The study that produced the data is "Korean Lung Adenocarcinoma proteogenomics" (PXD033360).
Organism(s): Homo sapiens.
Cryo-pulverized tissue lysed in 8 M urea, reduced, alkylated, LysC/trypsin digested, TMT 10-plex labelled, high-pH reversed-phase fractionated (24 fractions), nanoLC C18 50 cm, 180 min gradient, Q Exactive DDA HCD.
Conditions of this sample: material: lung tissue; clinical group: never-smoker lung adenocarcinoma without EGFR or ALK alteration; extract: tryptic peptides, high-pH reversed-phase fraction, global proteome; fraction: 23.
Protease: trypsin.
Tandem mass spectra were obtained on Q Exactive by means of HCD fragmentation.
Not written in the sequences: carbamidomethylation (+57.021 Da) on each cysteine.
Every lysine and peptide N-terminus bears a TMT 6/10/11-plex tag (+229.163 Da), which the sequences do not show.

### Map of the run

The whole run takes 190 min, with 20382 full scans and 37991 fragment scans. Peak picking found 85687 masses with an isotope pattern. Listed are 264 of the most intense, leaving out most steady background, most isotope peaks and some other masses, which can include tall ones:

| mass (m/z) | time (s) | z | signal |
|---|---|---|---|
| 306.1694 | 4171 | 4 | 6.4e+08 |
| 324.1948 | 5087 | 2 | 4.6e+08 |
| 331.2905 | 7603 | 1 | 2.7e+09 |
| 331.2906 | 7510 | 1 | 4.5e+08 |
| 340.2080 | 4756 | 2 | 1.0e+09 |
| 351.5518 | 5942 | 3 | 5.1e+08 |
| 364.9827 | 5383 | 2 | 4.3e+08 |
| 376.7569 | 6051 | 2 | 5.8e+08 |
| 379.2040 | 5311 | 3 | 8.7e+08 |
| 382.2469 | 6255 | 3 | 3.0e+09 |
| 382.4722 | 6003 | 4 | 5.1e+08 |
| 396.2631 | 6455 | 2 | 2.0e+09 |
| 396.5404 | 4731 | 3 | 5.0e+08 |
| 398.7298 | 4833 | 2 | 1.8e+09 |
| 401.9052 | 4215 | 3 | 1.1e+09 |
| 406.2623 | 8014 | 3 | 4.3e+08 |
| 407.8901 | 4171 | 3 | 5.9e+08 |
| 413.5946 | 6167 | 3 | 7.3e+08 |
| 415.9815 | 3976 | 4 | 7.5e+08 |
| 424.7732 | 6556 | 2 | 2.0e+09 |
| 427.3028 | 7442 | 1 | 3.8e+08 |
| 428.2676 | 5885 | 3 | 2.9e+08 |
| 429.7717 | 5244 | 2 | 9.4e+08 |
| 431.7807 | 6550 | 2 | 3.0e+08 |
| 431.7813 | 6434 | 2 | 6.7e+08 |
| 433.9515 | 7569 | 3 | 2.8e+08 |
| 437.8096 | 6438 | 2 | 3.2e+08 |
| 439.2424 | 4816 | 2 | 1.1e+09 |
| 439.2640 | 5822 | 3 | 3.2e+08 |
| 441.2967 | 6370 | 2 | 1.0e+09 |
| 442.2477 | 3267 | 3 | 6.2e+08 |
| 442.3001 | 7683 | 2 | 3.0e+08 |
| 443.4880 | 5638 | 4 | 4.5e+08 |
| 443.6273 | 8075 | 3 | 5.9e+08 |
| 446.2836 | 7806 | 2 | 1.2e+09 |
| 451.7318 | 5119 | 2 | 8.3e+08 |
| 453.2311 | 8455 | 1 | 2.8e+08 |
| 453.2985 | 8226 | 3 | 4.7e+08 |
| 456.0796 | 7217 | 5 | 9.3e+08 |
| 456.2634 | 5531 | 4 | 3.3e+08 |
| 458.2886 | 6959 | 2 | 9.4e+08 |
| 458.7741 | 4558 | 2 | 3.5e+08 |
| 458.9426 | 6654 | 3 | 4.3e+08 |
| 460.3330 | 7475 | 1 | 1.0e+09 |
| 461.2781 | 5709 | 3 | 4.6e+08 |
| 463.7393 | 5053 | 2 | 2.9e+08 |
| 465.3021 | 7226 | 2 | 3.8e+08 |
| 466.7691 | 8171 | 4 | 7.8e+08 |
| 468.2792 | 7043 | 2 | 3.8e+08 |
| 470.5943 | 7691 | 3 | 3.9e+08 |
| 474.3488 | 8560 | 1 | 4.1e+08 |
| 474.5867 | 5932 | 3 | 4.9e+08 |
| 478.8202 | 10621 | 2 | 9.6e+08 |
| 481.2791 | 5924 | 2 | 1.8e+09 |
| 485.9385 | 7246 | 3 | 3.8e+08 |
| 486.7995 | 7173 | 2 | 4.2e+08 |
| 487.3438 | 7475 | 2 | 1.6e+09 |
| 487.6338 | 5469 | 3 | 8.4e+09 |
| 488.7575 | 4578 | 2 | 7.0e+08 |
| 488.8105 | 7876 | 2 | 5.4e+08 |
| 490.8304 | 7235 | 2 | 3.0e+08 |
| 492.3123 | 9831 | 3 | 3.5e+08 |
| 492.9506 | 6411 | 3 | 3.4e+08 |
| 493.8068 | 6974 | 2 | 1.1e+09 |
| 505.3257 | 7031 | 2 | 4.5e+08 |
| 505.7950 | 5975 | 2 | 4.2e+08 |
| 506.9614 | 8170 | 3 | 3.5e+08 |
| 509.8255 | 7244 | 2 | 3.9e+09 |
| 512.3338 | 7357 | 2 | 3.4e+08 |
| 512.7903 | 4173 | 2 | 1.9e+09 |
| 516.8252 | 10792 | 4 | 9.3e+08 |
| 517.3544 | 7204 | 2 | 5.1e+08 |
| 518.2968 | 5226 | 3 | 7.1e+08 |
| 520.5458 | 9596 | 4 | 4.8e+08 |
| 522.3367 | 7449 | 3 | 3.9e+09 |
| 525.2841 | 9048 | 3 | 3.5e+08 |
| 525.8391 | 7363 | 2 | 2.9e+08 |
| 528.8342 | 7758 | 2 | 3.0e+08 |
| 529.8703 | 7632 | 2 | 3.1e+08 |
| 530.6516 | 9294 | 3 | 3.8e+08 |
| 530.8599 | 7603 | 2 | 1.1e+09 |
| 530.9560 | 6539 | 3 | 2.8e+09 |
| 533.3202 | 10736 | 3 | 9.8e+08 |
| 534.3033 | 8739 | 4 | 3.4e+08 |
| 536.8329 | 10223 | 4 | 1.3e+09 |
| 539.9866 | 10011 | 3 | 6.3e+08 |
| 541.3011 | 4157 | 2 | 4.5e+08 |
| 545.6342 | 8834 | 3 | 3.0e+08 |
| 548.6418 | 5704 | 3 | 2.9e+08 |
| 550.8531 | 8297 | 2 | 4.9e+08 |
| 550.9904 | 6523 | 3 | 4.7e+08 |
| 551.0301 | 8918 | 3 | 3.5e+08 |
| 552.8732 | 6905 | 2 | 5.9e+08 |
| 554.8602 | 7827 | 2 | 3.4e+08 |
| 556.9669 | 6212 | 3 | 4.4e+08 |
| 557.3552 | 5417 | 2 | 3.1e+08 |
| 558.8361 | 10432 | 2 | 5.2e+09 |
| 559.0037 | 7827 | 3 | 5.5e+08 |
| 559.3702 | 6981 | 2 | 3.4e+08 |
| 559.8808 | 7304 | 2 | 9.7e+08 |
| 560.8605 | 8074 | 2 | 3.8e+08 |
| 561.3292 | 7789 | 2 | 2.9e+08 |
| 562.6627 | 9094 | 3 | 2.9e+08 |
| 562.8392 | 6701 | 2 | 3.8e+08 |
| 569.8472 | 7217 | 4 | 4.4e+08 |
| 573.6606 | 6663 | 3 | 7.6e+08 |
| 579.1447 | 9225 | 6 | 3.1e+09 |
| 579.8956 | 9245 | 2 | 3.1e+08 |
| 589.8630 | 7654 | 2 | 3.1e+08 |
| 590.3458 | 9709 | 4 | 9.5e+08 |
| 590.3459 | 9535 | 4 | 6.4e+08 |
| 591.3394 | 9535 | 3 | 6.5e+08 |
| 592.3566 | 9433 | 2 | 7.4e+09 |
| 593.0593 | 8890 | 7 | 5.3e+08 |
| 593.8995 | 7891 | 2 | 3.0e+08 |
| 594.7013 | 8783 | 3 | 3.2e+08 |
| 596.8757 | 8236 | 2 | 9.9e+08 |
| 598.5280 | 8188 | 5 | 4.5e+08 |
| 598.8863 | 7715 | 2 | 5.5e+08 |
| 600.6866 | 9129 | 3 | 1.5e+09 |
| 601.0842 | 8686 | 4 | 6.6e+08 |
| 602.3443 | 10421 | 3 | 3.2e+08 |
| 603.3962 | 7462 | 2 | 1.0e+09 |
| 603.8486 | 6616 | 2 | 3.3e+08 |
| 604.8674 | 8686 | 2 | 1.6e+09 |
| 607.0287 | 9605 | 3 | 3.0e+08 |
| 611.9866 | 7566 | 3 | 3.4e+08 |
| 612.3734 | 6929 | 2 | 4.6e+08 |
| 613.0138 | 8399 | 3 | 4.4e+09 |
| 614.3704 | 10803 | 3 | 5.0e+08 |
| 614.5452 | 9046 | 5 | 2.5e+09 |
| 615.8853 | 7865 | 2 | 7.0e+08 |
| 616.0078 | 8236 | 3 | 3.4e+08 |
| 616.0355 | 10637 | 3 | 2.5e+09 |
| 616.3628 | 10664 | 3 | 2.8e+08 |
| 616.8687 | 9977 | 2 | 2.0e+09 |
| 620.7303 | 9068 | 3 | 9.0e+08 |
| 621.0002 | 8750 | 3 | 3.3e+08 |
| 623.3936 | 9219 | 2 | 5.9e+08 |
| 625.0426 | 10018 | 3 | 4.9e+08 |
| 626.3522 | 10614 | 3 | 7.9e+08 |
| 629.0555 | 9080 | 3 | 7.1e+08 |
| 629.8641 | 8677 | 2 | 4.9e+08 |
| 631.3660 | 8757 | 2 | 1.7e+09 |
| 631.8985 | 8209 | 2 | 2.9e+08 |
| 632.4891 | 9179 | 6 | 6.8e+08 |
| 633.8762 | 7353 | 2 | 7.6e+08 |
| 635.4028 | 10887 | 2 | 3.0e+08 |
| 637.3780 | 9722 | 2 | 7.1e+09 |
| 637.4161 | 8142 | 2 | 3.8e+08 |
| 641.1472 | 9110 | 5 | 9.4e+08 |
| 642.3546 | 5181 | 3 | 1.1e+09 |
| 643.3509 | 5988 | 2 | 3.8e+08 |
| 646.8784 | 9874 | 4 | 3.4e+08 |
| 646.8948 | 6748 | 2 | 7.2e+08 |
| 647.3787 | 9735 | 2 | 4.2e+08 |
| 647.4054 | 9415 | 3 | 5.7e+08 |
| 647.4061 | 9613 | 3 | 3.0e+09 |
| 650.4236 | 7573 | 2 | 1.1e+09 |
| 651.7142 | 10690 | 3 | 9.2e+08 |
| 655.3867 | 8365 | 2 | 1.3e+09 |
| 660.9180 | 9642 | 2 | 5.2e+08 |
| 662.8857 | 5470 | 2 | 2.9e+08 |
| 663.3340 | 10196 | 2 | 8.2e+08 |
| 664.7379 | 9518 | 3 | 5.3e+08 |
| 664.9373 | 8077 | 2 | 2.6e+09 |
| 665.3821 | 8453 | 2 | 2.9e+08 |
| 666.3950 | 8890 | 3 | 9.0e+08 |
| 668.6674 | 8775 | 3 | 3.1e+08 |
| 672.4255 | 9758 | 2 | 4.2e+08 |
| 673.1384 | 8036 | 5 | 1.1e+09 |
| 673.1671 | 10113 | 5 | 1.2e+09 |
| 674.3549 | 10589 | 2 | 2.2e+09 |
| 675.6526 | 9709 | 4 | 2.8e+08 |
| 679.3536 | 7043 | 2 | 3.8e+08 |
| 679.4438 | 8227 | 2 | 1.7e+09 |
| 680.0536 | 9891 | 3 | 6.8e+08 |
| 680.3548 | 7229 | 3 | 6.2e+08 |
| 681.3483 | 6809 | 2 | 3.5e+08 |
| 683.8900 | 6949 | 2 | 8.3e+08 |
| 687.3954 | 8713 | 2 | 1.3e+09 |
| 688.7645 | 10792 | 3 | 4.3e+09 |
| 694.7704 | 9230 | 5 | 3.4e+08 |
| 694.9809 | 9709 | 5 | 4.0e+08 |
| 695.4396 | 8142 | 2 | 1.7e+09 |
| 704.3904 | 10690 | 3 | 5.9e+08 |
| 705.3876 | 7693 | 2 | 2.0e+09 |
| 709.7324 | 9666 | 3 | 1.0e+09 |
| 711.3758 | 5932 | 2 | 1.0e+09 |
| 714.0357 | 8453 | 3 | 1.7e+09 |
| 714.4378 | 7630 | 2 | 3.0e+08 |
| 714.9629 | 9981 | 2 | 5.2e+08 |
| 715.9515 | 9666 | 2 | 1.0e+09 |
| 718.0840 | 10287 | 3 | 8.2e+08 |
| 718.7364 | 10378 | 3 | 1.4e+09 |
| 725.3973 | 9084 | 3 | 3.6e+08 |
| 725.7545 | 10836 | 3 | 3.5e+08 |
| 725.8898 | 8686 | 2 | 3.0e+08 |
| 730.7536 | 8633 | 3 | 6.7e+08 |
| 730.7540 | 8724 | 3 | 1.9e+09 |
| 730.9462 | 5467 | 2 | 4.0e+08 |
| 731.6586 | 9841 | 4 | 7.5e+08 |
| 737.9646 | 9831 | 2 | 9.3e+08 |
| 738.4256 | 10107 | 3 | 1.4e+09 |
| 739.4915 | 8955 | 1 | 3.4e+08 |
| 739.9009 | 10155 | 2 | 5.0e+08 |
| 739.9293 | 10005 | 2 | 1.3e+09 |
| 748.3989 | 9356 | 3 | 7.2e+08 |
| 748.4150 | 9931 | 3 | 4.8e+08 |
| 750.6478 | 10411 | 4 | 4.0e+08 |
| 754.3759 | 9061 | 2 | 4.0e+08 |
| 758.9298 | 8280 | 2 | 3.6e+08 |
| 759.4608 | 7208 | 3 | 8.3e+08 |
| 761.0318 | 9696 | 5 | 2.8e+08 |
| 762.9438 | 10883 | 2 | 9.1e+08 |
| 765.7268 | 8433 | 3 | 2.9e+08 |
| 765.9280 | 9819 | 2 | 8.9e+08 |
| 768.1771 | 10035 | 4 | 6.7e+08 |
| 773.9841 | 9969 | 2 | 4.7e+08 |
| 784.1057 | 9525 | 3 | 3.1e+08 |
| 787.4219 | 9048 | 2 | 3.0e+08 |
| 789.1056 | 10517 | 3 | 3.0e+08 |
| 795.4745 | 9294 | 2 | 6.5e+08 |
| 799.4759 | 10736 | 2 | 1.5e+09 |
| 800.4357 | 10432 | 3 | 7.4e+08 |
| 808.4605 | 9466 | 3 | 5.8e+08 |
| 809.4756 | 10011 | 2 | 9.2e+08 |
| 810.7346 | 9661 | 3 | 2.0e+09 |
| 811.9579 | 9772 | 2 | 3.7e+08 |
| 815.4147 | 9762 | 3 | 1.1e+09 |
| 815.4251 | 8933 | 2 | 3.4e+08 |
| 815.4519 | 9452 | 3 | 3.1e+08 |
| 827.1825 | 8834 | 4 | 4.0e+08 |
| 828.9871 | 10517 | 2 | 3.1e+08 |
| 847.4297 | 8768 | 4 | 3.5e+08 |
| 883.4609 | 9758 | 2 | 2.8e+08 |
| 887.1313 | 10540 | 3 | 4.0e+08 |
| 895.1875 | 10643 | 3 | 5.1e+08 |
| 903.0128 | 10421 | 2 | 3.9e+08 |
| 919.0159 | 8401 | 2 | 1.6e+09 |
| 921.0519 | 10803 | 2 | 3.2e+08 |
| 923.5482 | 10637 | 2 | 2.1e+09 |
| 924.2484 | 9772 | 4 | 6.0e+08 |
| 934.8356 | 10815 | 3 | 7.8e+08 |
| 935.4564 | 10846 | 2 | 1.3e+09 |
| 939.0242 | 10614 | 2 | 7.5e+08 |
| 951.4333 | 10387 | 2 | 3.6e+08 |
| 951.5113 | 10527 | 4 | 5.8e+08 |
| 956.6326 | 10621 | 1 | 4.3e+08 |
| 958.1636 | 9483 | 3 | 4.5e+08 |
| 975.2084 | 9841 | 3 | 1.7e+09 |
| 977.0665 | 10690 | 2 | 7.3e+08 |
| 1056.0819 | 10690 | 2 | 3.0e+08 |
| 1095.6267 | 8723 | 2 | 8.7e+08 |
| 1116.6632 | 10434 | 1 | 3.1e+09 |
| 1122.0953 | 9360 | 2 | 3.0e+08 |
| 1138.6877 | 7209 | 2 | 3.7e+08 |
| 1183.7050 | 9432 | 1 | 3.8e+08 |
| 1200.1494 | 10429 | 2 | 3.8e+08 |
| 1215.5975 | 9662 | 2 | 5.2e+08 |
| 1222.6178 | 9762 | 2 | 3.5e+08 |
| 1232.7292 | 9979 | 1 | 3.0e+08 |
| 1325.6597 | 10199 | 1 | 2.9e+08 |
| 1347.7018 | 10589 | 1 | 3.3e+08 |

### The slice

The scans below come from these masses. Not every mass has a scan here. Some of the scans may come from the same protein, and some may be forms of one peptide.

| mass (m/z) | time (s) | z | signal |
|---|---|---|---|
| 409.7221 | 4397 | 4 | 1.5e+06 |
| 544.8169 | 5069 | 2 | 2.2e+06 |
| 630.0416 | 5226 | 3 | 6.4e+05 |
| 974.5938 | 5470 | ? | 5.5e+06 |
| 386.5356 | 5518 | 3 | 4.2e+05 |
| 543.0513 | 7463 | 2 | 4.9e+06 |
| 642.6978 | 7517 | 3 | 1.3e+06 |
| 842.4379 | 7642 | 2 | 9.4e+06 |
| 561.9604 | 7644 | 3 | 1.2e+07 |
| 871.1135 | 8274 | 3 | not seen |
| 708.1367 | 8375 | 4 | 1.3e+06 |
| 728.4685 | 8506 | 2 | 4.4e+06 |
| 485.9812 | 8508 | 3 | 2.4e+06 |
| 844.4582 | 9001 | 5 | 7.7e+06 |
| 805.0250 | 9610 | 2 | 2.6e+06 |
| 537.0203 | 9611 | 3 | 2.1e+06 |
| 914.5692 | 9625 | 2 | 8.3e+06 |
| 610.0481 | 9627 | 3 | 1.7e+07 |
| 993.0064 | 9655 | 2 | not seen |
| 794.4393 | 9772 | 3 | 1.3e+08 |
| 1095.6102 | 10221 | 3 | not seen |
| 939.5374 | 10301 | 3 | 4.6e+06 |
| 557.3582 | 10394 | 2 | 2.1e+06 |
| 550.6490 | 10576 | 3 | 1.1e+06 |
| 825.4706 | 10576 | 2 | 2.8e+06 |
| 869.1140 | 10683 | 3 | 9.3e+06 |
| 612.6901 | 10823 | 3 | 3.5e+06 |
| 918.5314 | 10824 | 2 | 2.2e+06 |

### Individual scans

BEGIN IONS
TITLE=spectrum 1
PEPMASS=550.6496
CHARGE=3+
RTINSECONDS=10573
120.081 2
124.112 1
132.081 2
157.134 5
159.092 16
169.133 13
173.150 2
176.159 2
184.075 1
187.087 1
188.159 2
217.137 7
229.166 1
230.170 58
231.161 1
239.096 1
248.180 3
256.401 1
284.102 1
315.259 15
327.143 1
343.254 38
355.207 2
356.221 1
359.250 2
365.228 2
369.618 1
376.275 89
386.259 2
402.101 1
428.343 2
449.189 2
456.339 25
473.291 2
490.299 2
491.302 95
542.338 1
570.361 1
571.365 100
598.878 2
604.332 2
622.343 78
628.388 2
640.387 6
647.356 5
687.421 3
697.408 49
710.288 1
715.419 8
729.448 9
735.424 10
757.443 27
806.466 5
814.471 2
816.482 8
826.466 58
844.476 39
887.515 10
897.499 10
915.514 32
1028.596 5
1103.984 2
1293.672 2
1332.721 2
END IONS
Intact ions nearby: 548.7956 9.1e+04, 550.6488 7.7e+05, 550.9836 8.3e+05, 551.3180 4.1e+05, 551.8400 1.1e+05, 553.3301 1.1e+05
Ions assigned:
- y1, 376.275
- y2, 491.302
- y3, 622.343
- y4, 735.424
- y5, 806.466
- b1, 343.254
- b2, 456.339
- b3, 571.365
- b4, 757.443
- b5, 844.476
- b6, 915.514
- b7, 1028.596
- y1-NH3, 359.250
- y2-H2O, 473.291
- y3-H2O, 604.332
- b5-H2O, 826.466
- b6-H2O, 897.499
- a1, 315.259
- a2, 428.343
- a4, 729.448
- a5, 816.482
- a6, 887.515
- imm. W, 159.092
- cleaved tag, 230.170
Shortlist: {"LIDWSALMDK": 0.99}

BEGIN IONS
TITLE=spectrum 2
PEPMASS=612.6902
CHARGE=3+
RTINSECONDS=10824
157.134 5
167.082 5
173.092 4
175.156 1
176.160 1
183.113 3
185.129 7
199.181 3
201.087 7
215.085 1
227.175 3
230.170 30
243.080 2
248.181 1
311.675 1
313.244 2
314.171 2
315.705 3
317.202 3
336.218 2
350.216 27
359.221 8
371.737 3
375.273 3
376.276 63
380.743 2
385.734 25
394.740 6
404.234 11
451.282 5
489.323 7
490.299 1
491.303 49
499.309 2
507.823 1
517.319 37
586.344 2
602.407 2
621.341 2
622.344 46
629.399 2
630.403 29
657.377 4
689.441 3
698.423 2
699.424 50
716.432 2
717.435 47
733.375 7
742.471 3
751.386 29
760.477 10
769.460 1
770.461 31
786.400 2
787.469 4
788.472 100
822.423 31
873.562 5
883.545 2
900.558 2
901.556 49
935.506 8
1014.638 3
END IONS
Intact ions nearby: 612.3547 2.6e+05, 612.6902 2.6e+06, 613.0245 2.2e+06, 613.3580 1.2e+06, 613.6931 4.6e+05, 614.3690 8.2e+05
Ions assigned:
- y1, 376.276
- y2, 491.303
- y3, 622.344
- y3²⁺, 311.675
- y4, 751.386
- y5, 822.423
- y6, 935.506
- b1, 317.202
- b2, 404.234
- b3, 517.319
- b4, 630.403
- b5, 717.435
- b6, 788.472
- b7, 901.556
- b8, 1014.638
- y4-H2O, 733.375
- b3-H2O, 499.309
- b5-H2O, 699.424
- b6-H2O, 770.461
- b7-H2O, 883.545
- a3, 489.323
- a4, 602.407
- a5, 689.441
- a6, 760.477
- a7, 873.562
- AL-CO internal, 157.134
- AE-CO internal, 173.092
- AL internal, 185.129
- LL-CO internal, 199.181
- AE internal, 201.087
- LL internal, 227.175
- LAE internal, 314.171
- cleaved tag, 230.170
Shortlist: {"SSLLSALLAEMDK": 0.99}

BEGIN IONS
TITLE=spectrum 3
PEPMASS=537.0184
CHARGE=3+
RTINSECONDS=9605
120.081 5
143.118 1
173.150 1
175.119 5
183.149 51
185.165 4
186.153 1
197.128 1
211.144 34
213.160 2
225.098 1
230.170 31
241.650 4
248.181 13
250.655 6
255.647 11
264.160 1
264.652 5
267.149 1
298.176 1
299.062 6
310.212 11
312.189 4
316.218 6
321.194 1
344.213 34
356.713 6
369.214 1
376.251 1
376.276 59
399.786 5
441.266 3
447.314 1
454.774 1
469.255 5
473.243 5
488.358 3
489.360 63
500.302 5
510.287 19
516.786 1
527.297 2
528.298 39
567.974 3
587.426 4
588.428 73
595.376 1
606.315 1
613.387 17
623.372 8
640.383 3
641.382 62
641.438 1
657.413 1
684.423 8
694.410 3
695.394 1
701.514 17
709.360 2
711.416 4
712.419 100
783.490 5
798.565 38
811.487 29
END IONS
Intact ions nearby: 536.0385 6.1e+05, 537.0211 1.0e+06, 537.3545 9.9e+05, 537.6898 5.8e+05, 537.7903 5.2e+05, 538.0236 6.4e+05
Ions assigned:
- y1, 376.276
- y2, 489.360
- y3, 588.428
- y4, 701.514
- y5, 798.565
- y5²⁺, 399.786
- b1, 344.213
- b2, 441.266
- b3, 528.298
- b4, 641.382
- b5, 712.419
- b6, 811.487
- b3-H2O, 510.287
- b4-H2O, 623.372
- b5-H2O, 694.410
- b5-NH3, 695.394
- a1, 316.218
- a3, 500.302
- a4, 613.387
- a5, 684.423
- a6, 783.490
- PI-CO internal, 183.149
- IV-CO internal, 185.165
- VP internal, 197.128
- PI internal, 211.144
- IV internal, 213.160
- PSI internal, 298.176
- VPI internal, 310.212
- PSIA internal, 369.214
- cleaved tag, 230.170
Shortlist: {"NPSIAVPIVLK": 0.99}

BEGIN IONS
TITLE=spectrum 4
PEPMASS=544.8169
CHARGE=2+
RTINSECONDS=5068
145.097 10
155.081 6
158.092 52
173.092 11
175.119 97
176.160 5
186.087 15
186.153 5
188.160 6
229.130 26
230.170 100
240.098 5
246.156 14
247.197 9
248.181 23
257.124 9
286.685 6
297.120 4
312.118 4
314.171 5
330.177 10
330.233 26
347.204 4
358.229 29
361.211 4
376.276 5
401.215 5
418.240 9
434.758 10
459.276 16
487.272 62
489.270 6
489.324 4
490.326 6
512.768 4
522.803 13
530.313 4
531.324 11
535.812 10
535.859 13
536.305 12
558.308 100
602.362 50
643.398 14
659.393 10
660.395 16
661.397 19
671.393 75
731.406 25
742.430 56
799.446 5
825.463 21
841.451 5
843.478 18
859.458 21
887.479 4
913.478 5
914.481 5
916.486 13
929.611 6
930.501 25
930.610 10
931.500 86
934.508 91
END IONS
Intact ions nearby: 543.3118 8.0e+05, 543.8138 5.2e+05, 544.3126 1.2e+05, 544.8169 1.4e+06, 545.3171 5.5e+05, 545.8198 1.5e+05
Ions assigned:
- y1, 175.119
- y2, 246.156
- y3, 347.204
- y4, 418.240
- y5, 531.324
- y6, 602.362
- y7, 731.406
- b1, 358.229
- b2, 487.272
- b3, 558.308
- b4, 671.393
- b5, 742.430
- b6, 843.478
- y1-NH3, 158.092
- y2-NH3, 229.130
- y3-NH3, 330.177
- y4-NH3, 401.215
- b6-H2O, 825.463
- a1, 330.233
- a2, 459.276
- a3, 530.313
- a4, 643.398
- precursor-H2O²⁺, 535.812
- precursor-NH3²⁺, 536.305
- AT-CO internal, 145.097
- AT-H2O internal, 155.081
- AT internal, 173.092
- EAI internal, 314.171
- cleaved tag, 230.170
Shortlist: {"QEAIATAR": 0.99}

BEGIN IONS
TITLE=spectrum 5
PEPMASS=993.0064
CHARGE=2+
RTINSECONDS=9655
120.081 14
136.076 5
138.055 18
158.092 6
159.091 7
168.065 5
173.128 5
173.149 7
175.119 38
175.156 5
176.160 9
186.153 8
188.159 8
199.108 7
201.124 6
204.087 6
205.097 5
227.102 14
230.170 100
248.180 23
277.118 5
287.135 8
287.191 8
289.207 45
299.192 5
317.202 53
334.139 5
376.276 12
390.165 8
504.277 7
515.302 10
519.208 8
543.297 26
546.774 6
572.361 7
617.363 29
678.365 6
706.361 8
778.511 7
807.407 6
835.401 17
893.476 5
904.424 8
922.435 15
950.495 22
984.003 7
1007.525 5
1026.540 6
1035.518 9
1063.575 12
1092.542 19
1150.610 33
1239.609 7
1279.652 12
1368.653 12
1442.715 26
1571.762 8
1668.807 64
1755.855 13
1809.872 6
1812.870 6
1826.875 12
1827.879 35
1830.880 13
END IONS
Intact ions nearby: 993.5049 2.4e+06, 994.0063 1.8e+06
Ions assigned:
- y1, 175.119
- y4, 504.277
- y5, 617.363
- y7, 893.476
- y8, 950.495
- y9, 1063.575
- y10, 1150.610
- y11, 1279.652
- y12, 1442.715
- y13, 1571.762
- y14, 1668.807
- b1, 317.202
- b3, 543.297
- b4, 706.361
- b5, 835.401
- b6, 922.435
- b7, 1035.518
- b8, 1092.542
- b9, 1239.609
- b10, 1368.653
- y1-NH3, 158.092
- y2-NH3, 287.135
- b6-H2O, 904.424
- a1, 289.207
- a3, 515.302
- a4, 678.365
- a5, 807.407
- a7, 1007.525
- precursor-H2O²⁺, 984.003
- SL-CO internal, 173.128
- PE-CO internal, 199.108
- SL internal, 201.124
- GF internal, 205.097
- PE internal, 227.102
- FE internal, 277.118
- GFE internal, 334.139
- PEY internal, 390.165
- PEYE internal, 519.208
- imm. F, 120.081
- imm. Y, 136.076
- cleaved tag, 230.170
Shortlist: {"SPEYESLGFELTVER": 0.99}

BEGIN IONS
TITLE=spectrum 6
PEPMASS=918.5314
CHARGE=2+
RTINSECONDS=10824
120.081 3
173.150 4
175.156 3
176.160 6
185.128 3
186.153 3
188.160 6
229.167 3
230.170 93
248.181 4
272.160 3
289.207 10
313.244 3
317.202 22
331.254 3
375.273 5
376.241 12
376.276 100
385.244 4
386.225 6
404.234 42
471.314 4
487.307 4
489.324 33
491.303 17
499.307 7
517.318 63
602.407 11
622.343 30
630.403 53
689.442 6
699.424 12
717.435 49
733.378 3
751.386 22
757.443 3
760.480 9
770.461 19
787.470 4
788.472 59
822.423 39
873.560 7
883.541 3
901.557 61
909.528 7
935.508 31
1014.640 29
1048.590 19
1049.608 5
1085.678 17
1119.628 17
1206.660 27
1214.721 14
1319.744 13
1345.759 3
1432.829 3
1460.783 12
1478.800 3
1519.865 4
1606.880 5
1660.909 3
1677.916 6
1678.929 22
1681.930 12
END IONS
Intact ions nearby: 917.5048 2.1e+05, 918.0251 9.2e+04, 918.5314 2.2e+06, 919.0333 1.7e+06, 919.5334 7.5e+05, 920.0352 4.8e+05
Same neutral mass as scan 2, at another charge and at about the same time. The peaks in common include scan 2's b7, b8, y1, y2, y3, y4, y5 and y6.
Ions assigned:
- y1, 376.276
- y2, 491.303
- y3, 622.343
- y4, 751.386
- y5, 822.423
- y6, 935.508
- y7, 1048.590
- y8, 1119.628
- y9, 1206.660
- y10, 1319.744
- y11, 1432.829
- y12, 1519.865
- b1, 317.202
- b2, 404.234
- b3, 517.318
- b4, 630.403
- b5, 717.435
- b6, 788.472
- b7, 901.557
- b8, 1014.640
- b9, 1085.678
- b10, 1214.721
- b11, 1345.759
- b12, 1460.783
- y4-H2O, 733.378
- b2-H2O, 386.225
- b3-H2O, 499.307
- b5-H2O, 699.424
- b6-H2O, 770.461
- b7-H2O, 883.541
- a1, 289.207
- a2, 376.241
- a3, 489.324
- a4, 602.407
- a5, 689.442
- a6, 760.480
- a7, 873.560
- precursor-H2O²⁺, 909.528
- AL internal, 185.128
- LSA internal, 272.160
- LLSA internal, 385.244
- cleaved tag, 230.170
Shortlist: {"SSLLSALLAEMDK": 0.99}

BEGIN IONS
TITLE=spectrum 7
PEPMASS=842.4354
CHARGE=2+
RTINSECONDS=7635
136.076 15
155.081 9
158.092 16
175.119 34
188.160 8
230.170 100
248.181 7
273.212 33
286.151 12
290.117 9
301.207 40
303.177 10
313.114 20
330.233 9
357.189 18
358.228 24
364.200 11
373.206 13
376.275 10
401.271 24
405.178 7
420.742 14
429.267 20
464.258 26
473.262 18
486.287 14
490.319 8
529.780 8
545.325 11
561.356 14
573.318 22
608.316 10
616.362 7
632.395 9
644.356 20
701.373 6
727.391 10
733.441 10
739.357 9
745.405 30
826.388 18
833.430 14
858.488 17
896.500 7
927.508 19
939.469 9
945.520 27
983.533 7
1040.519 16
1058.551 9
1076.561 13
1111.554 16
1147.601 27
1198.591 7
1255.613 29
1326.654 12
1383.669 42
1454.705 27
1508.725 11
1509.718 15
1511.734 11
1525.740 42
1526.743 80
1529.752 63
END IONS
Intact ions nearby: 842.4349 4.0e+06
Ions assigned:
- y1, 175.119
- y3, 303.177
- y6, 608.316
- y7, 739.357
- y8, 826.388
- y9, 939.469
- y10, 1040.519
- y11, 1111.554
- y12, 1198.591
- y13, 1255.613
- y14, 1326.654
- y15, 1383.669
- b1, 301.207
- b2, 358.228
- b3, 429.267
- b4, 486.287
- b5, 573.318
- b6, 644.356
- b7, 745.405
- b8, 858.488
- b9, 945.520
- b10, 1076.561
- b11, 1147.601
- y1-NH3, 158.092
- y3-NH3, 286.151
- y4-NH3, 357.189
- b7-H2O, 727.391
- b9-H2O, 927.508
- b10-H2O, 1058.551
- a1, 273.212
- a2, 330.233
- a3, 401.271
- a5, 545.325
- a6, 616.362
- precursor-H2O²⁺, 833.430
- SMA internal, 290.117
- SATL internal, 373.206
- imm. Y, 136.076
- cleaved tag, 230.170
Shortlist: {"AGAGSATLSMAYAGAR": 0.99}

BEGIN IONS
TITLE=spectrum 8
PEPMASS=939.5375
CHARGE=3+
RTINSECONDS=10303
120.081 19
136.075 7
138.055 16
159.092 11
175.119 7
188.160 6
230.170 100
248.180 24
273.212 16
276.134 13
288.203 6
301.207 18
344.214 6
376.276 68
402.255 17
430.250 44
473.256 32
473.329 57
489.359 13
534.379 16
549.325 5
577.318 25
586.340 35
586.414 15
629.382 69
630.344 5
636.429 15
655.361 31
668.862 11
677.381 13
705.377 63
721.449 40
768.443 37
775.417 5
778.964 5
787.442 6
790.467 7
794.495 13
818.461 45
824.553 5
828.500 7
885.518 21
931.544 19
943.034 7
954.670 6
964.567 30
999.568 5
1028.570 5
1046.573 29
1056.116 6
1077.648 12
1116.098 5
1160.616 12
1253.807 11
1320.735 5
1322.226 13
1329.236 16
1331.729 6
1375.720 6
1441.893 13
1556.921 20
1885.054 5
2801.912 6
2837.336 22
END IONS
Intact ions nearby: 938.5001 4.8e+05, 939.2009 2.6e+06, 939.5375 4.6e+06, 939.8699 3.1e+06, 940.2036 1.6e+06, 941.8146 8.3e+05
Ions assigned:
- y1, 376.276
- y2, 473.329
- y3, 586.414
- y6, 954.670
- y7²⁺, 534.379
- y9, 1253.807
- y11, 1441.893
- y11²⁺, 721.449
- y12, 1556.921
- y12²⁺, 778.964
- y13²⁺, 828.500
- y14²⁺, 885.518
- y15, 1885.054
- y15²⁺, 943.034
- y16²⁺, 999.568
- y17²⁺, 1056.116
- b1, 301.207
- b2, 430.250
- b3, 577.318
- b4, 705.377
- b5, 818.461
- b6, 931.544
- b7, 1046.573
- b8, 1160.616
- y5-NH3, 824.553
- b7-H2O, 1028.570
- a1, 273.212
- a2, 402.255
- a3, 549.325
- a4, 677.381
- a5, 790.467
- FQ internal, 276.134
- imm. F, 120.081
- cleaved tag, 230.170
Shortlist: {"AEFQILDNVDSTGELIVRLPK at M+1": 0.99}

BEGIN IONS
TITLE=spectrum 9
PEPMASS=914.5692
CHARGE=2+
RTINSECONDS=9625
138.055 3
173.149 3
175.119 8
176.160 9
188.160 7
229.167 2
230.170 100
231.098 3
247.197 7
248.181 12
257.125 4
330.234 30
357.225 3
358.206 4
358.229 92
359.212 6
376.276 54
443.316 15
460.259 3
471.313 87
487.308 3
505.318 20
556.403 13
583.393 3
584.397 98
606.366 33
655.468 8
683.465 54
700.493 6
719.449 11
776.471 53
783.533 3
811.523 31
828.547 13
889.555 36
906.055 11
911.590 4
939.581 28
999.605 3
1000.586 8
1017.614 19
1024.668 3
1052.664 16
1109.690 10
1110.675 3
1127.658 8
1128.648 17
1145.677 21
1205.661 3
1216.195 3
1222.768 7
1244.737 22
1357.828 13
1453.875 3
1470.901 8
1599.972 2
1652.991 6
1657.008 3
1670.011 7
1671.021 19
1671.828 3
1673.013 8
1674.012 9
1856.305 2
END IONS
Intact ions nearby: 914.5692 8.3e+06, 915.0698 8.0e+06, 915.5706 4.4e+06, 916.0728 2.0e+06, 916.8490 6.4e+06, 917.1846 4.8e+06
Ions assigned:
- y1, 376.276
- y2, 505.318
- y3, 606.366
- y4, 719.449
- y5, 776.471
- y6, 889.555
- y7, 1017.614
- y8, 1145.677
- y9, 1244.737
- y10, 1357.828
- y11, 1470.901
- b1, 358.229
- b2, 471.313
- b3, 584.397
- b4, 683.465
- b5, 811.523
- b6, 939.581
- b7, 1052.664
- b8, 1109.690
- b9, 1222.768
- y2-H2O, 487.308
- y7-H2O, 999.605
- y7-NH3, 1000.586
- y8-H2O, 1127.658
- y8-NH3, 1128.648
- y11-NH3, 1453.875
- a1, 330.234
- a2, 443.316
- a3, 556.403
- a4, 655.468
- a5, 783.533
- a6, 911.590
- a7, 1024.668
- precursor-NH3²⁺, 906.055
- TE internal, 231.098
- QQ internal, 257.125
- cleaved tag, 230.170
Shortlist: {"QLLVQQLGLTEK": 0.99}

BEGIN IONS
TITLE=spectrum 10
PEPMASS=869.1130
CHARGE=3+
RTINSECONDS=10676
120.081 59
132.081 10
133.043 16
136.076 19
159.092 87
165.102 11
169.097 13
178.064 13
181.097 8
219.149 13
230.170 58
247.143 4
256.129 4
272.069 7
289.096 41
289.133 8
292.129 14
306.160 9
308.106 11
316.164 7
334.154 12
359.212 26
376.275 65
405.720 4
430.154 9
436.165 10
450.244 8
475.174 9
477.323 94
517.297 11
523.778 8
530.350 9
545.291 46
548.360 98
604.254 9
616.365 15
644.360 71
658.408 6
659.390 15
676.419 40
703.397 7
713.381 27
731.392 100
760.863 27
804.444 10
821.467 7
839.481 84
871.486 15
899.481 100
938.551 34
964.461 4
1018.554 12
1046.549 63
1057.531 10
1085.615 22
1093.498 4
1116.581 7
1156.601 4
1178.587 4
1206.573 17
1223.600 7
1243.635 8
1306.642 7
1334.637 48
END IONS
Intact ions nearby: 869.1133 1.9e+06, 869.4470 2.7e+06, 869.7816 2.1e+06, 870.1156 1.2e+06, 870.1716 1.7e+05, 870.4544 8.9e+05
Ions assigned:
- y1, 376.275
- y2, 477.323
- y3, 548.360
- y4, 676.419
- y5, 839.481
- y6, 938.551
- y7, 1085.615
- b1, 359.212
- b2, 545.291
- b3, 644.360
- b4, 731.392
- b6, 899.481
- b7, 1046.549
- b8, 1206.573
- b9, 1334.637
- y3-H2O, 530.350
- y4-H2O, 658.408
- y4-NH3, 659.390
- y5-H2O, 821.467
- b4-H2O, 713.381
- a2, 517.297
- a3, 616.365
- a4, 703.397
- a6, 871.486
- a7, 1018.554
- a8, 1178.587
- a9, 1306.642
- PA internal, 169.097
- FV-CO internal, 219.149
- FV internal, 247.143
- SPA internal, 256.129
- CQ internal, 289.096
- YQ internal, 292.129
- WF-CO internal, 306.160
- FC internal, 308.106
- PAF internal, 316.164
- WF internal, 334.154
- FCQ internal, 436.165
- CQW internal, 475.174
- PAFCQ internal, 604.254
- imm. F, 120.081
- imm. C(cam), 133.043
- imm. Y, 136.076
- imm. W, 159.092
- cleaved tag, 230.170
Shortlist: {"EWVSPAFCQWFVYQATK": 0.99}

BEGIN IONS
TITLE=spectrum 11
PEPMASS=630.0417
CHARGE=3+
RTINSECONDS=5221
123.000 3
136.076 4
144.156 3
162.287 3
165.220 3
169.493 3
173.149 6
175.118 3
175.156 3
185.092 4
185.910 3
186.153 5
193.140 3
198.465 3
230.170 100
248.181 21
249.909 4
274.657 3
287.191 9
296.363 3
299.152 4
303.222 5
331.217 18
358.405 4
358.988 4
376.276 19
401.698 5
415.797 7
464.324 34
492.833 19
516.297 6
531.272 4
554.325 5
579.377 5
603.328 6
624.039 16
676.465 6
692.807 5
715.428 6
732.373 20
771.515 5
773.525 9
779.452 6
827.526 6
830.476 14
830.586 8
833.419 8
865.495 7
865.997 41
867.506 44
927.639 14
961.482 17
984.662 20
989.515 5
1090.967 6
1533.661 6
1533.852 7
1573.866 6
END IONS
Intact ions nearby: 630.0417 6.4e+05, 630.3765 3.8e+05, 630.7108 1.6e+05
Ions assigned:
- y1, 376.276
- y3, 830.586
- y3²⁺, 415.797
- y4, 927.639
- y4²⁺, 464.324
- y5, 984.662
- y5²⁺, 492.833
- y10²⁺, 715.428
- y11²⁺, 779.452
- b1, 331.217
- b3, 516.297
- b4, 603.328
- b5, 732.373
- b6, 833.419
- b8, 961.482
- a1, 303.222
- precursor-H2O³⁺, 624.039
- cleaved tag, 230.170
Shortlist: {"TQGSETAGPPKK": 0.99}

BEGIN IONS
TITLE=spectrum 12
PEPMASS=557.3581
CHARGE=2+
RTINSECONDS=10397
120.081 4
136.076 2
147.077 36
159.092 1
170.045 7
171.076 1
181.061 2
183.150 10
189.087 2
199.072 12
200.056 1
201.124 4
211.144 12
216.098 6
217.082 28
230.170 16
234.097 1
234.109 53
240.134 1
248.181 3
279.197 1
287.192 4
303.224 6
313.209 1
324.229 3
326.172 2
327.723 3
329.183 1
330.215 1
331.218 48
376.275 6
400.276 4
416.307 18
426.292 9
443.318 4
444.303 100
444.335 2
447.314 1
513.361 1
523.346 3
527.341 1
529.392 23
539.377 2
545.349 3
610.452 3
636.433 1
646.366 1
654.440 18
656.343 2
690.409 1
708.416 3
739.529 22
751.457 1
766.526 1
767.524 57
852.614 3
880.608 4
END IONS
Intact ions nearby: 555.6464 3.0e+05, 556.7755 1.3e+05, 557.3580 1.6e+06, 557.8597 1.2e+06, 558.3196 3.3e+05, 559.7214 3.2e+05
Ions assigned:
- y1, 147.077
- y2, 234.109
- b1, 331.218
- b2, 444.303
- b4, 654.440
- b5, 767.524
- b6, 880.608
- y2-H2O, 216.098
- y2-NH3, 217.082
- y3-H2O, 329.183
- b2-H2O, 426.292
- b3-H2O, 539.377
- b4-H2O, 636.433
- a1, 303.224
- a2, 416.307
- a3, 529.392
- a5, 739.529
- a6, 852.614
- IP-CO internal, 183.150
- IS internal, 201.124
- IP internal, 211.144
- IIP internal, 324.229
- cleaved tag, 230.170
Shortlist: {"TIIPLISQ": 0.99}

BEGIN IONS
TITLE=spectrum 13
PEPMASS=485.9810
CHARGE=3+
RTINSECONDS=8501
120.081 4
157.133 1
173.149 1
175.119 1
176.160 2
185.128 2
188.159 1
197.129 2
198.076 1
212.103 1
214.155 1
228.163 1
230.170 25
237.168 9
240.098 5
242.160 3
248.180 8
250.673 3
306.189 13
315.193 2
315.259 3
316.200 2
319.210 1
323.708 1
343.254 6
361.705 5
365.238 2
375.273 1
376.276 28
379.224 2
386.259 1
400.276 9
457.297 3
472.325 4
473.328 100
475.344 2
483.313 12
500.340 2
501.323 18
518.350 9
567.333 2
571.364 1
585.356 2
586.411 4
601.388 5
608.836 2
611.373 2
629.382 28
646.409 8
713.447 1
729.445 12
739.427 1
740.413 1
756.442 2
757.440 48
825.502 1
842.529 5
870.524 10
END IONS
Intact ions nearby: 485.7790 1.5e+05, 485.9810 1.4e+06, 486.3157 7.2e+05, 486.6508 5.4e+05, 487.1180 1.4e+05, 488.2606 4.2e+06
Ions assigned:
- y1, 376.276
- y2, 473.328
- y2²⁺, 237.168
- y3, 586.411
- y6³⁺, 319.210
- b1, 343.254
- b2, 400.276
- b3, 501.323
- b4, 629.382
- b5, 757.440
- b6, 870.524
- b3-H2O, 483.313
- b4-H2O, 611.373
- b5-H2O, 739.427
- b5-NH3, 740.413
- a1, 315.259
- a4, 601.388
- a5, 729.445
- a6, 842.529
- cleaved tag, 230.170
Shortlist: {"LGTQQLIPK": 0.99}

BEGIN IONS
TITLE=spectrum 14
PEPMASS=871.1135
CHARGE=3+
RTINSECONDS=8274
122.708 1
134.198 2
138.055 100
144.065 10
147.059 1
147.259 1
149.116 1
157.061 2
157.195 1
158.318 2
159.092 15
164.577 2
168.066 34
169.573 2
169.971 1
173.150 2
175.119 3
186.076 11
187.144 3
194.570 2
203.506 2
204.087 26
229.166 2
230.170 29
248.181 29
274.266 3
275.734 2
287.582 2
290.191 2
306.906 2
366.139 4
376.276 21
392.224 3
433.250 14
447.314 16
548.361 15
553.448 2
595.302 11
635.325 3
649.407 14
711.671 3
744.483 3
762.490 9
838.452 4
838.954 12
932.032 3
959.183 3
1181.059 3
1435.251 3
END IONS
Ions assigned: no ion series assigned
Shortlist: unidentified

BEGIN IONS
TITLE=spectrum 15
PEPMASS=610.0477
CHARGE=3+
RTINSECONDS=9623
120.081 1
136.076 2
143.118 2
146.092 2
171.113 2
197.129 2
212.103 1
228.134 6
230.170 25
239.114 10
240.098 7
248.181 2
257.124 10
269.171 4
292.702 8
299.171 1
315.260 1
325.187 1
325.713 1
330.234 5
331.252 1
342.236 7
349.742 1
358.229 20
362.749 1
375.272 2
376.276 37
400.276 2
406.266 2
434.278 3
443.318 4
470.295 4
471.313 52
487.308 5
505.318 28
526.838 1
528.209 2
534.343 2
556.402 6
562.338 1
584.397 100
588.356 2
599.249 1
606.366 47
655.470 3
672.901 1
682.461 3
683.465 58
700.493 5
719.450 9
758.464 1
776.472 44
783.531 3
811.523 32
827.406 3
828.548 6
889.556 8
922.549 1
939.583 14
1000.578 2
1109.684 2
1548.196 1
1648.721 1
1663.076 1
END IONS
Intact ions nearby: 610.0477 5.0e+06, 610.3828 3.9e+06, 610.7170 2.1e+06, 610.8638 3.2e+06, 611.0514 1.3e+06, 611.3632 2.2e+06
Same neutral mass as scan 9, at another charge and at about the same time. The peaks in common include scan 9's b6, b8, y1, y2, y3, y4, y5 and y6.
Ions assigned:
- y1, 376.276
- y2, 505.318
- y3, 606.366
- y4, 719.450
- y5, 776.472
- y6, 889.556
- b1, 358.229
- b2, 471.313
- b3, 584.397
- b4, 683.465
- b5, 811.523
- b6, 939.583
- b8, 1109.684
- y2-H2O, 487.308
- y3-H2O, 588.356
- y5-H2O, 758.464
- y7-NH3, 1000.578
- b6-NH3, 922.549
- a1, 330.234
- a2, 443.318
- a3, 556.402
- a4, 655.470
- a5, 783.531
- LG-CO internal, 143.118
- LG internal, 171.113
- VQ internal, 228.134
- QQ internal, 257.124
- QLG internal, 299.171
- cleaved tag, 230.170
Shortlist: {"QLLVQQLGLTEK": 0.99}

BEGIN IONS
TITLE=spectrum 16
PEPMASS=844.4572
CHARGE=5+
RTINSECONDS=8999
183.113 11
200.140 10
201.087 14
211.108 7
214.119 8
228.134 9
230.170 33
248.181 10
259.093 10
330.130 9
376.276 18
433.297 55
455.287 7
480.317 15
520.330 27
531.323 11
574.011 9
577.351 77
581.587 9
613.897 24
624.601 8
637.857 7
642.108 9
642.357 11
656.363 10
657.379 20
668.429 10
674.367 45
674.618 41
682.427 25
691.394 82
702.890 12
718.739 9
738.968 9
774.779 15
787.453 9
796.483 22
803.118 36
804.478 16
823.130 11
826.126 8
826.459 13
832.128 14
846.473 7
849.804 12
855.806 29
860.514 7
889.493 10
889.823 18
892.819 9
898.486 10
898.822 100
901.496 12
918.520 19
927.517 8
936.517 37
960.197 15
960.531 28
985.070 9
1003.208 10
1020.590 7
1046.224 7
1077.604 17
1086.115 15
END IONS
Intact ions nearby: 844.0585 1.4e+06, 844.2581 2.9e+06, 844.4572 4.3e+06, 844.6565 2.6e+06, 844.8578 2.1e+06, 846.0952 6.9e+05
Ions assigned:
- y1, 376.276
- y2, 433.297
- y3, 520.330
- y4, 577.351
- y5, 691.394
- y6, 804.478
- y7, 918.520
- b5²⁺, 480.317
- b8²⁺, 613.897
- b9²⁺, 682.427
- b9³⁺, 455.287
- b10²⁺, 738.968
- b11²⁺, 796.483
- b11³⁺, 531.323
- b12²⁺, 860.514
- b12³⁺, 574.011
- b16²⁺, 1077.604
- b16³⁺, 718.739
- y5-NH3, 674.367
- y6-NH3, 787.453
- y7-NH3, 901.496
- NL-CO internal, 200.140
- AE internal, 201.087
- VN internal, 214.119
- NL internal, 228.134
- EE internal, 259.093
- AEE internal, 330.130
- cleaved tag, 230.170
Shortlist: {"TIGTKPVAHIDQFTADM(+15.99)LGSAELAEEVNLNGSGK at M+1": 0.90}

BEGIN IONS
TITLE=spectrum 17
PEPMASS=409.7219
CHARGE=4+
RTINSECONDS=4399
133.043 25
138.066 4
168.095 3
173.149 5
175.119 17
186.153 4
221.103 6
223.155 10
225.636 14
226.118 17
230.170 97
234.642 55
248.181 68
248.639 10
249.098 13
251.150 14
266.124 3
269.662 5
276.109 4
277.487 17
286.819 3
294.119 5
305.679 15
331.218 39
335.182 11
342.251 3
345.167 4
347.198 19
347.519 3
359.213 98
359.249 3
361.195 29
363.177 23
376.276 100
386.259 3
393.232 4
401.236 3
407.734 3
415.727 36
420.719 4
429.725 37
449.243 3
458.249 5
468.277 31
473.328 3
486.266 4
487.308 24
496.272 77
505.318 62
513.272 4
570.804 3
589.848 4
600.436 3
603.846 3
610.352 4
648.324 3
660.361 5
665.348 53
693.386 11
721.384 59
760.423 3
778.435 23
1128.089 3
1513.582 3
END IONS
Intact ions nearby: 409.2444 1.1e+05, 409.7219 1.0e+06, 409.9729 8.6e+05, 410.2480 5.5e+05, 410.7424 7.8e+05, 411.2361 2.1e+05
Ions assigned:
- y1, 376.276
- y2, 505.318
- y3, 665.348
- y4, 778.435
- y5²⁺, 458.249
- y7²⁺, 570.804
- b1, 359.213
- b2, 496.272
- b2²⁺, 248.639
- b4, 721.384
- b4²⁺, 361.195
- b5²⁺, 429.725
- b5³⁺, 286.819
- b6²⁺, 486.266
- y1-NH3, 359.249
- y2-H2O, 487.308
- y3-NH3, 648.324
- y4-H2O, 760.423
- y5-H2O²⁺, 449.243
- y6-H2O²⁺, 513.272
- b5-H2O²⁺, 420.719
- a1, 331.218
- a2, 468.277
- a4, 693.386
- HL-CO internal, 223.155
- PQ internal, 226.118
- HL internal, 251.150
- QH internal, 266.124
- HPQ internal, 363.177
- imm. C(cam), 133.043
- cleaved tag, 230.170
Shortlist: {"EHPQHLCEK": 0.99}

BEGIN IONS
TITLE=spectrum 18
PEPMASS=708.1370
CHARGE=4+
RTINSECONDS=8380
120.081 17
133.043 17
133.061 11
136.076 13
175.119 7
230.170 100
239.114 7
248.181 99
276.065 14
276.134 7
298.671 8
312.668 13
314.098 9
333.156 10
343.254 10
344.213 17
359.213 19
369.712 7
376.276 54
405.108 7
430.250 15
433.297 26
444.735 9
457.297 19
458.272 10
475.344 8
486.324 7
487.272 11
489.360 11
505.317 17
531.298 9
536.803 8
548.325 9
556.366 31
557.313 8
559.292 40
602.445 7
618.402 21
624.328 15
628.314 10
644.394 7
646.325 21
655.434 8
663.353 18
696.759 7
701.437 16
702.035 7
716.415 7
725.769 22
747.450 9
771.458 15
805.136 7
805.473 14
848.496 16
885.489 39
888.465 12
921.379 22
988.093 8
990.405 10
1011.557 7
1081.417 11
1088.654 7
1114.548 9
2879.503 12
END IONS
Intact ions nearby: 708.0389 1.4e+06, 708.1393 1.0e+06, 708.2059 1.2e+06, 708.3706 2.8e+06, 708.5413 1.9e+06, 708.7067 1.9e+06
Ions assigned:
- y1, 376.276
- y2, 433.297
- y3, 548.325
- y4, 663.353
- y6, 888.465
- y6²⁺, 444.735
- y8, 1114.548
- b1, 344.213
- b2, 457.297
- b3, 556.366
- b4, 655.434
- b6, 885.489
- y3-NH3, 531.298
- y4-NH3, 646.325
- b11-H2O²⁺, 848.496
- TEQK internal, 716.415
- cleaved tag, 230.170
Shortlist: {"NIVVDDITEQKPEPQDDGK at M+2": 0.95, "NIVVDDITEQ(+0.98)KPEPQDDGK at M+1": 0.05}

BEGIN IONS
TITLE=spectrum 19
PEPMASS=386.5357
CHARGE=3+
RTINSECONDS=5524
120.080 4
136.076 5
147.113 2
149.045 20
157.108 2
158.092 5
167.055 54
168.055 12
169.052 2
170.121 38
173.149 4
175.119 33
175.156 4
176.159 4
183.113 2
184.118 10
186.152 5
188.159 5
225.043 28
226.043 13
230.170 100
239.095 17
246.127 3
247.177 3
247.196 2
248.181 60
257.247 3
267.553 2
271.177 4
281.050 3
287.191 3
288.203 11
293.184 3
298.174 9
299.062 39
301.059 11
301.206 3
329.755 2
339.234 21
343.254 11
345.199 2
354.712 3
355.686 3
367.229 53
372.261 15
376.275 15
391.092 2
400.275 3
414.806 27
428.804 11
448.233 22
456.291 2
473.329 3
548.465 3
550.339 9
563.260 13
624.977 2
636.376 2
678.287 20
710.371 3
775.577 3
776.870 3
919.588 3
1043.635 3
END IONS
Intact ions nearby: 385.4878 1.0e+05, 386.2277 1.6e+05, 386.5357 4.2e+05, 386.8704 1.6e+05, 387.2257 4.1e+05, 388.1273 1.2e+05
Ions assigned:
- y1, 175.119
- y2, 288.203
- y3, 448.233
- y4, 563.260
- y5, 678.287
- b1, 367.229
- b1²⁺, 184.118
- b3²⁺, 298.174
- b4, 710.371
- b4²⁺, 355.686
- y1-H2O, 157.108
- y1-NH3, 158.092
- y2-NH3, 271.177
- a1, 339.234
- DDC internal, 391.092
- cleaved tag, 230.170
Shortlist: {"HLDDCLR": 0.99}

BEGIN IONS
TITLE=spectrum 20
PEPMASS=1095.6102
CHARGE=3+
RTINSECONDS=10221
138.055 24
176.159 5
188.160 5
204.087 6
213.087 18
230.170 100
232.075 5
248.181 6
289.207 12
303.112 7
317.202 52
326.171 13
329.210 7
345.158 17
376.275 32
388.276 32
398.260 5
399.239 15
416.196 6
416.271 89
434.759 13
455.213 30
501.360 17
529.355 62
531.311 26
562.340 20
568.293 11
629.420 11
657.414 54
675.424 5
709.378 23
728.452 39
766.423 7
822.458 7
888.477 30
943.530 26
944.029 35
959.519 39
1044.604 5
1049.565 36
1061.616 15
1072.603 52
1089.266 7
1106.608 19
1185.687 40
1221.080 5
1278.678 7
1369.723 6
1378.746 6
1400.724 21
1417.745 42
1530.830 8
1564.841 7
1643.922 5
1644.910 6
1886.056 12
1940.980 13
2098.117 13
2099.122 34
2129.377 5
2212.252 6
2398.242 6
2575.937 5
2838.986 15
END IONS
Ions assigned:
- y1, 376.275
- y3, 562.340
- y4, 675.424
- y7, 1061.616
- y7²⁺, 531.311
- y11, 1417.745
- y11²⁺, 709.378
- y12, 1530.830
- y13, 1643.922
- y13²⁺, 822.458
- y15, 1886.056
- y15²⁺, 943.530
- y17, 2098.117
- y17²⁺, 1049.565
- b1, 317.202
- b2, 416.271
- b3, 529.355
- b4, 657.414
- b5, 728.452
- b6, 888.477
- b7, 959.519
- b8, 1072.603
- b9, 1185.687
- y4-H2O²⁺, 329.210
- y11-NH3, 1400.724
- b2-H2O, 398.260
- a1, 289.207
- a2, 388.276
- a3, 501.360
- a4, 629.420
- a8, 1044.604
- precursor-NH3³⁺, 1089.266
- PD internal, 213.087
- AC internal, 232.075
- ACA internal, 303.112
- LPD internal, 326.171
- CAL internal, 345.158
- ACAL internal, 416.196
- PDLE internal, 455.213
- cleaved tag, 230.170
- y15²⁺ M+1, 944.029
- y17 M+1, 2099.122
Shortlist: {"SVIQACALLPDLEILPSGDRTEIGEK at M+2": 0.99}

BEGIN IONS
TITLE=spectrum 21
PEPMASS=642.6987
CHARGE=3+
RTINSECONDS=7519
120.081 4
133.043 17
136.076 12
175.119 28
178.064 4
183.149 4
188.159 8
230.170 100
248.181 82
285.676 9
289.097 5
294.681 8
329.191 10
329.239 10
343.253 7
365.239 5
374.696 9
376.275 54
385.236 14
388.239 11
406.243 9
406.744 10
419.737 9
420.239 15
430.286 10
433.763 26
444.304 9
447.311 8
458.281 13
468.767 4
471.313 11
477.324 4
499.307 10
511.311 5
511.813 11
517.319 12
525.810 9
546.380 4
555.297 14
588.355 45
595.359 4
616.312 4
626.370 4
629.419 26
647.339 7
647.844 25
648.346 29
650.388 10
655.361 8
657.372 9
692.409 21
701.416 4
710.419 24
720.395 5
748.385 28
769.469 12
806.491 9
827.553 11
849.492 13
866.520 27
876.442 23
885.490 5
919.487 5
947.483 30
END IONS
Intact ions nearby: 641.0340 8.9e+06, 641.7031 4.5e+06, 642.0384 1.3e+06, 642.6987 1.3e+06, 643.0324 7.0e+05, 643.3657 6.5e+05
Ions assigned:
- y1, 175.119
- y3, 444.304
- y6, 769.469
- y6²⁺, 385.236
- y7, 866.520
- y7²⁺, 433.763
- b1, 329.239
- b2, 430.286
- b3, 517.319
- b4, 588.355
- b5, 748.385
- b6, 876.442
- b7, 947.483
- y7-NH3, 849.492
- b3-H2O, 499.307
- a5, 720.395
- a7, 919.487
- PVELR internal, 595.359
- PPVELR internal, 692.409
- imm. C(cam), 133.043
- cleaved tag, 230.170
Shortlist: {"VTSACQALPPVELRR": 0.99}

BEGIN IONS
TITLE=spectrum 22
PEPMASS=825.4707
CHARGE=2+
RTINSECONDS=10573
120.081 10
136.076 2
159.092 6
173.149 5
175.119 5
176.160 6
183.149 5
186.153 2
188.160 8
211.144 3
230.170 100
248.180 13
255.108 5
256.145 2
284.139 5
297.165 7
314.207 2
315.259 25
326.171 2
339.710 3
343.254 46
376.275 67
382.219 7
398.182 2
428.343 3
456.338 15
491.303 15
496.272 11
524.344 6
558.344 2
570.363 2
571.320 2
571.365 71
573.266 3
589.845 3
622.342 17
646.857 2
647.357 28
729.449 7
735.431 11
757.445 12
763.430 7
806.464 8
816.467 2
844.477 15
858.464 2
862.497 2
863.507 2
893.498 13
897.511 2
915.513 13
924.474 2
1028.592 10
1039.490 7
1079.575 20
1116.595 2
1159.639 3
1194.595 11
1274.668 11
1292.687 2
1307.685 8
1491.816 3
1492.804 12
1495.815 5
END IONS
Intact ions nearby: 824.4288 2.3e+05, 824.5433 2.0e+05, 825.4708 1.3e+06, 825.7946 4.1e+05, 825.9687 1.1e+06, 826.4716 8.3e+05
The same neutral mass as scan 1, at another charge and at about the same time. Shared peaks include scan 1's b5, b6, b7, y1, y2, y3, y4 and y5.
Ions assigned:
- y1, 376.275
- y2, 491.303
- y3, 622.342
- y4, 735.431
- y5, 806.464
- y6, 893.498
- y7, 1079.575
- y8, 1194.595
- y9, 1307.685
- b1, 343.254
- b2, 456.338
- b3, 571.365
- b4, 757.445
- b5, 844.477
- b6, 915.513
- b7, 1028.592
- b8, 1159.639
- b9, 1274.668
- b6-H2O, 897.511
- a1, 315.259
- a2, 428.343
- a4, 729.449
- precursor-H2O²⁺, 816.467
- imm. W, 159.092
- cleaved tag, 230.170
Shortlist: {"LIDWSALMDK": 0.99}

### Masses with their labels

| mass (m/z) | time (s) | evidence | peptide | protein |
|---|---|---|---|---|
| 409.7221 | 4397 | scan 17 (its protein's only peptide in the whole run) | EHPQHLCEK | ZCCHC24 (rests on one peptide) |
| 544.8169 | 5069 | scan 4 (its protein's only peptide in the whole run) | QEAIATAR | DPH1 (rests on one peptide) |
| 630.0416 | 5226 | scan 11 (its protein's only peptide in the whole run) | TQGSETAGPPKK | SURF6 (rests on one peptide) |
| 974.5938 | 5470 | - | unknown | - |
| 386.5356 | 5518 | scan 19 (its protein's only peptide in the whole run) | HLDDCLR | CAMKMT (rests on one peptide) |
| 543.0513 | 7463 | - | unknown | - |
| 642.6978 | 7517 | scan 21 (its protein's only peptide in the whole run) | VTSACQALPPVELRR | TNS2 (rests on one peptide) |
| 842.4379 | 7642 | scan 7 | AGAGSATLSMAYAGAR | MDH2 |
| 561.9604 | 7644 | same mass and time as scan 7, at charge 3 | AGAGSATLSMAYAGAR | MDH2 |
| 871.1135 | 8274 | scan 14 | unknown | - |
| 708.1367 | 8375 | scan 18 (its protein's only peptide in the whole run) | NIVVDDITEQKPEPQDDGK at M+2 | LAS1L (rests on one peptide) |
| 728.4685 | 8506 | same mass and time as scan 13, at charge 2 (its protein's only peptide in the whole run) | LGTQQLIPK | ARHGEF16 (rests on one peptide) |
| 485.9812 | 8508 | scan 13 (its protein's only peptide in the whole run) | LGTQQLIPK | ARHGEF16 (rests on one peptide) |
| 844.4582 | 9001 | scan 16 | TIGTKPVAHIDQFTADM(+15.99)LGSAELAEEVNLNGSGK at M+1 | CCT4 |
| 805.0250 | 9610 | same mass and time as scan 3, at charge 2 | NPSIAVPIVLK | SIN3A |
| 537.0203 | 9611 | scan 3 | NPSIAVPIVLK | SIN3A |
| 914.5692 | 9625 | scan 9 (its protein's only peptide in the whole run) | QLLVQQLGLTEK | ARHGEF12 (rests on one peptide) |
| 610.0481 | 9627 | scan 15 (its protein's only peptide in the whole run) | QLLVQQLGLTEK | ARHGEF12 (rests on one peptide) |
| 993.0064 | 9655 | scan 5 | SPEYESLGFELTVER | NT5C2 |
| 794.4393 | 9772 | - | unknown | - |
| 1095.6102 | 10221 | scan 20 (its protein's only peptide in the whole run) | SVIQACALLPDLEILPSGDRTEIGEK at M+2 | ABCC1 (rests on one peptide) |
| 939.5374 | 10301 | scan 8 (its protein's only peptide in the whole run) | AEFQILDNVDSTGELIVRLPK at M+1 | GSDMB (rests on one peptide) |
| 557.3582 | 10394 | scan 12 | TIIPLISQ | MDH2 |
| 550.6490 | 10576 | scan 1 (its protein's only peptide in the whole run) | LIDWSALMDK | PKN2 (rests on one peptide) |
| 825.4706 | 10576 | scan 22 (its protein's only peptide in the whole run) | LIDWSALMDK | PKN2 (rests on one peptide) |
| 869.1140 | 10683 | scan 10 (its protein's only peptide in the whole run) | EWVSPAFCQWFVYQATK | CPA3 (rests on one peptide) |
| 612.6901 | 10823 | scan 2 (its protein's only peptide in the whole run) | SSLLSALLAEMDK | ABCC1 (rests on one peptide) |
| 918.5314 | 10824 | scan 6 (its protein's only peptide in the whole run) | SSLLSALLAEMDK | ABCC1 (rests on one peptide) |

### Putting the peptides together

- Scans 2, 6 and 20: 2 peptides of Multidrug resistance-associated protein 1 (ABCC1, P33527). These scans cover residues 685-697 and 739-764 of its 1531 residues.
- Scans 7 and 12: 2 peptides of Malate dehydrogenase, mitochondrial (MDH2, P40926). These scans cover residues 204-211 and 242-257 of its 338 residues.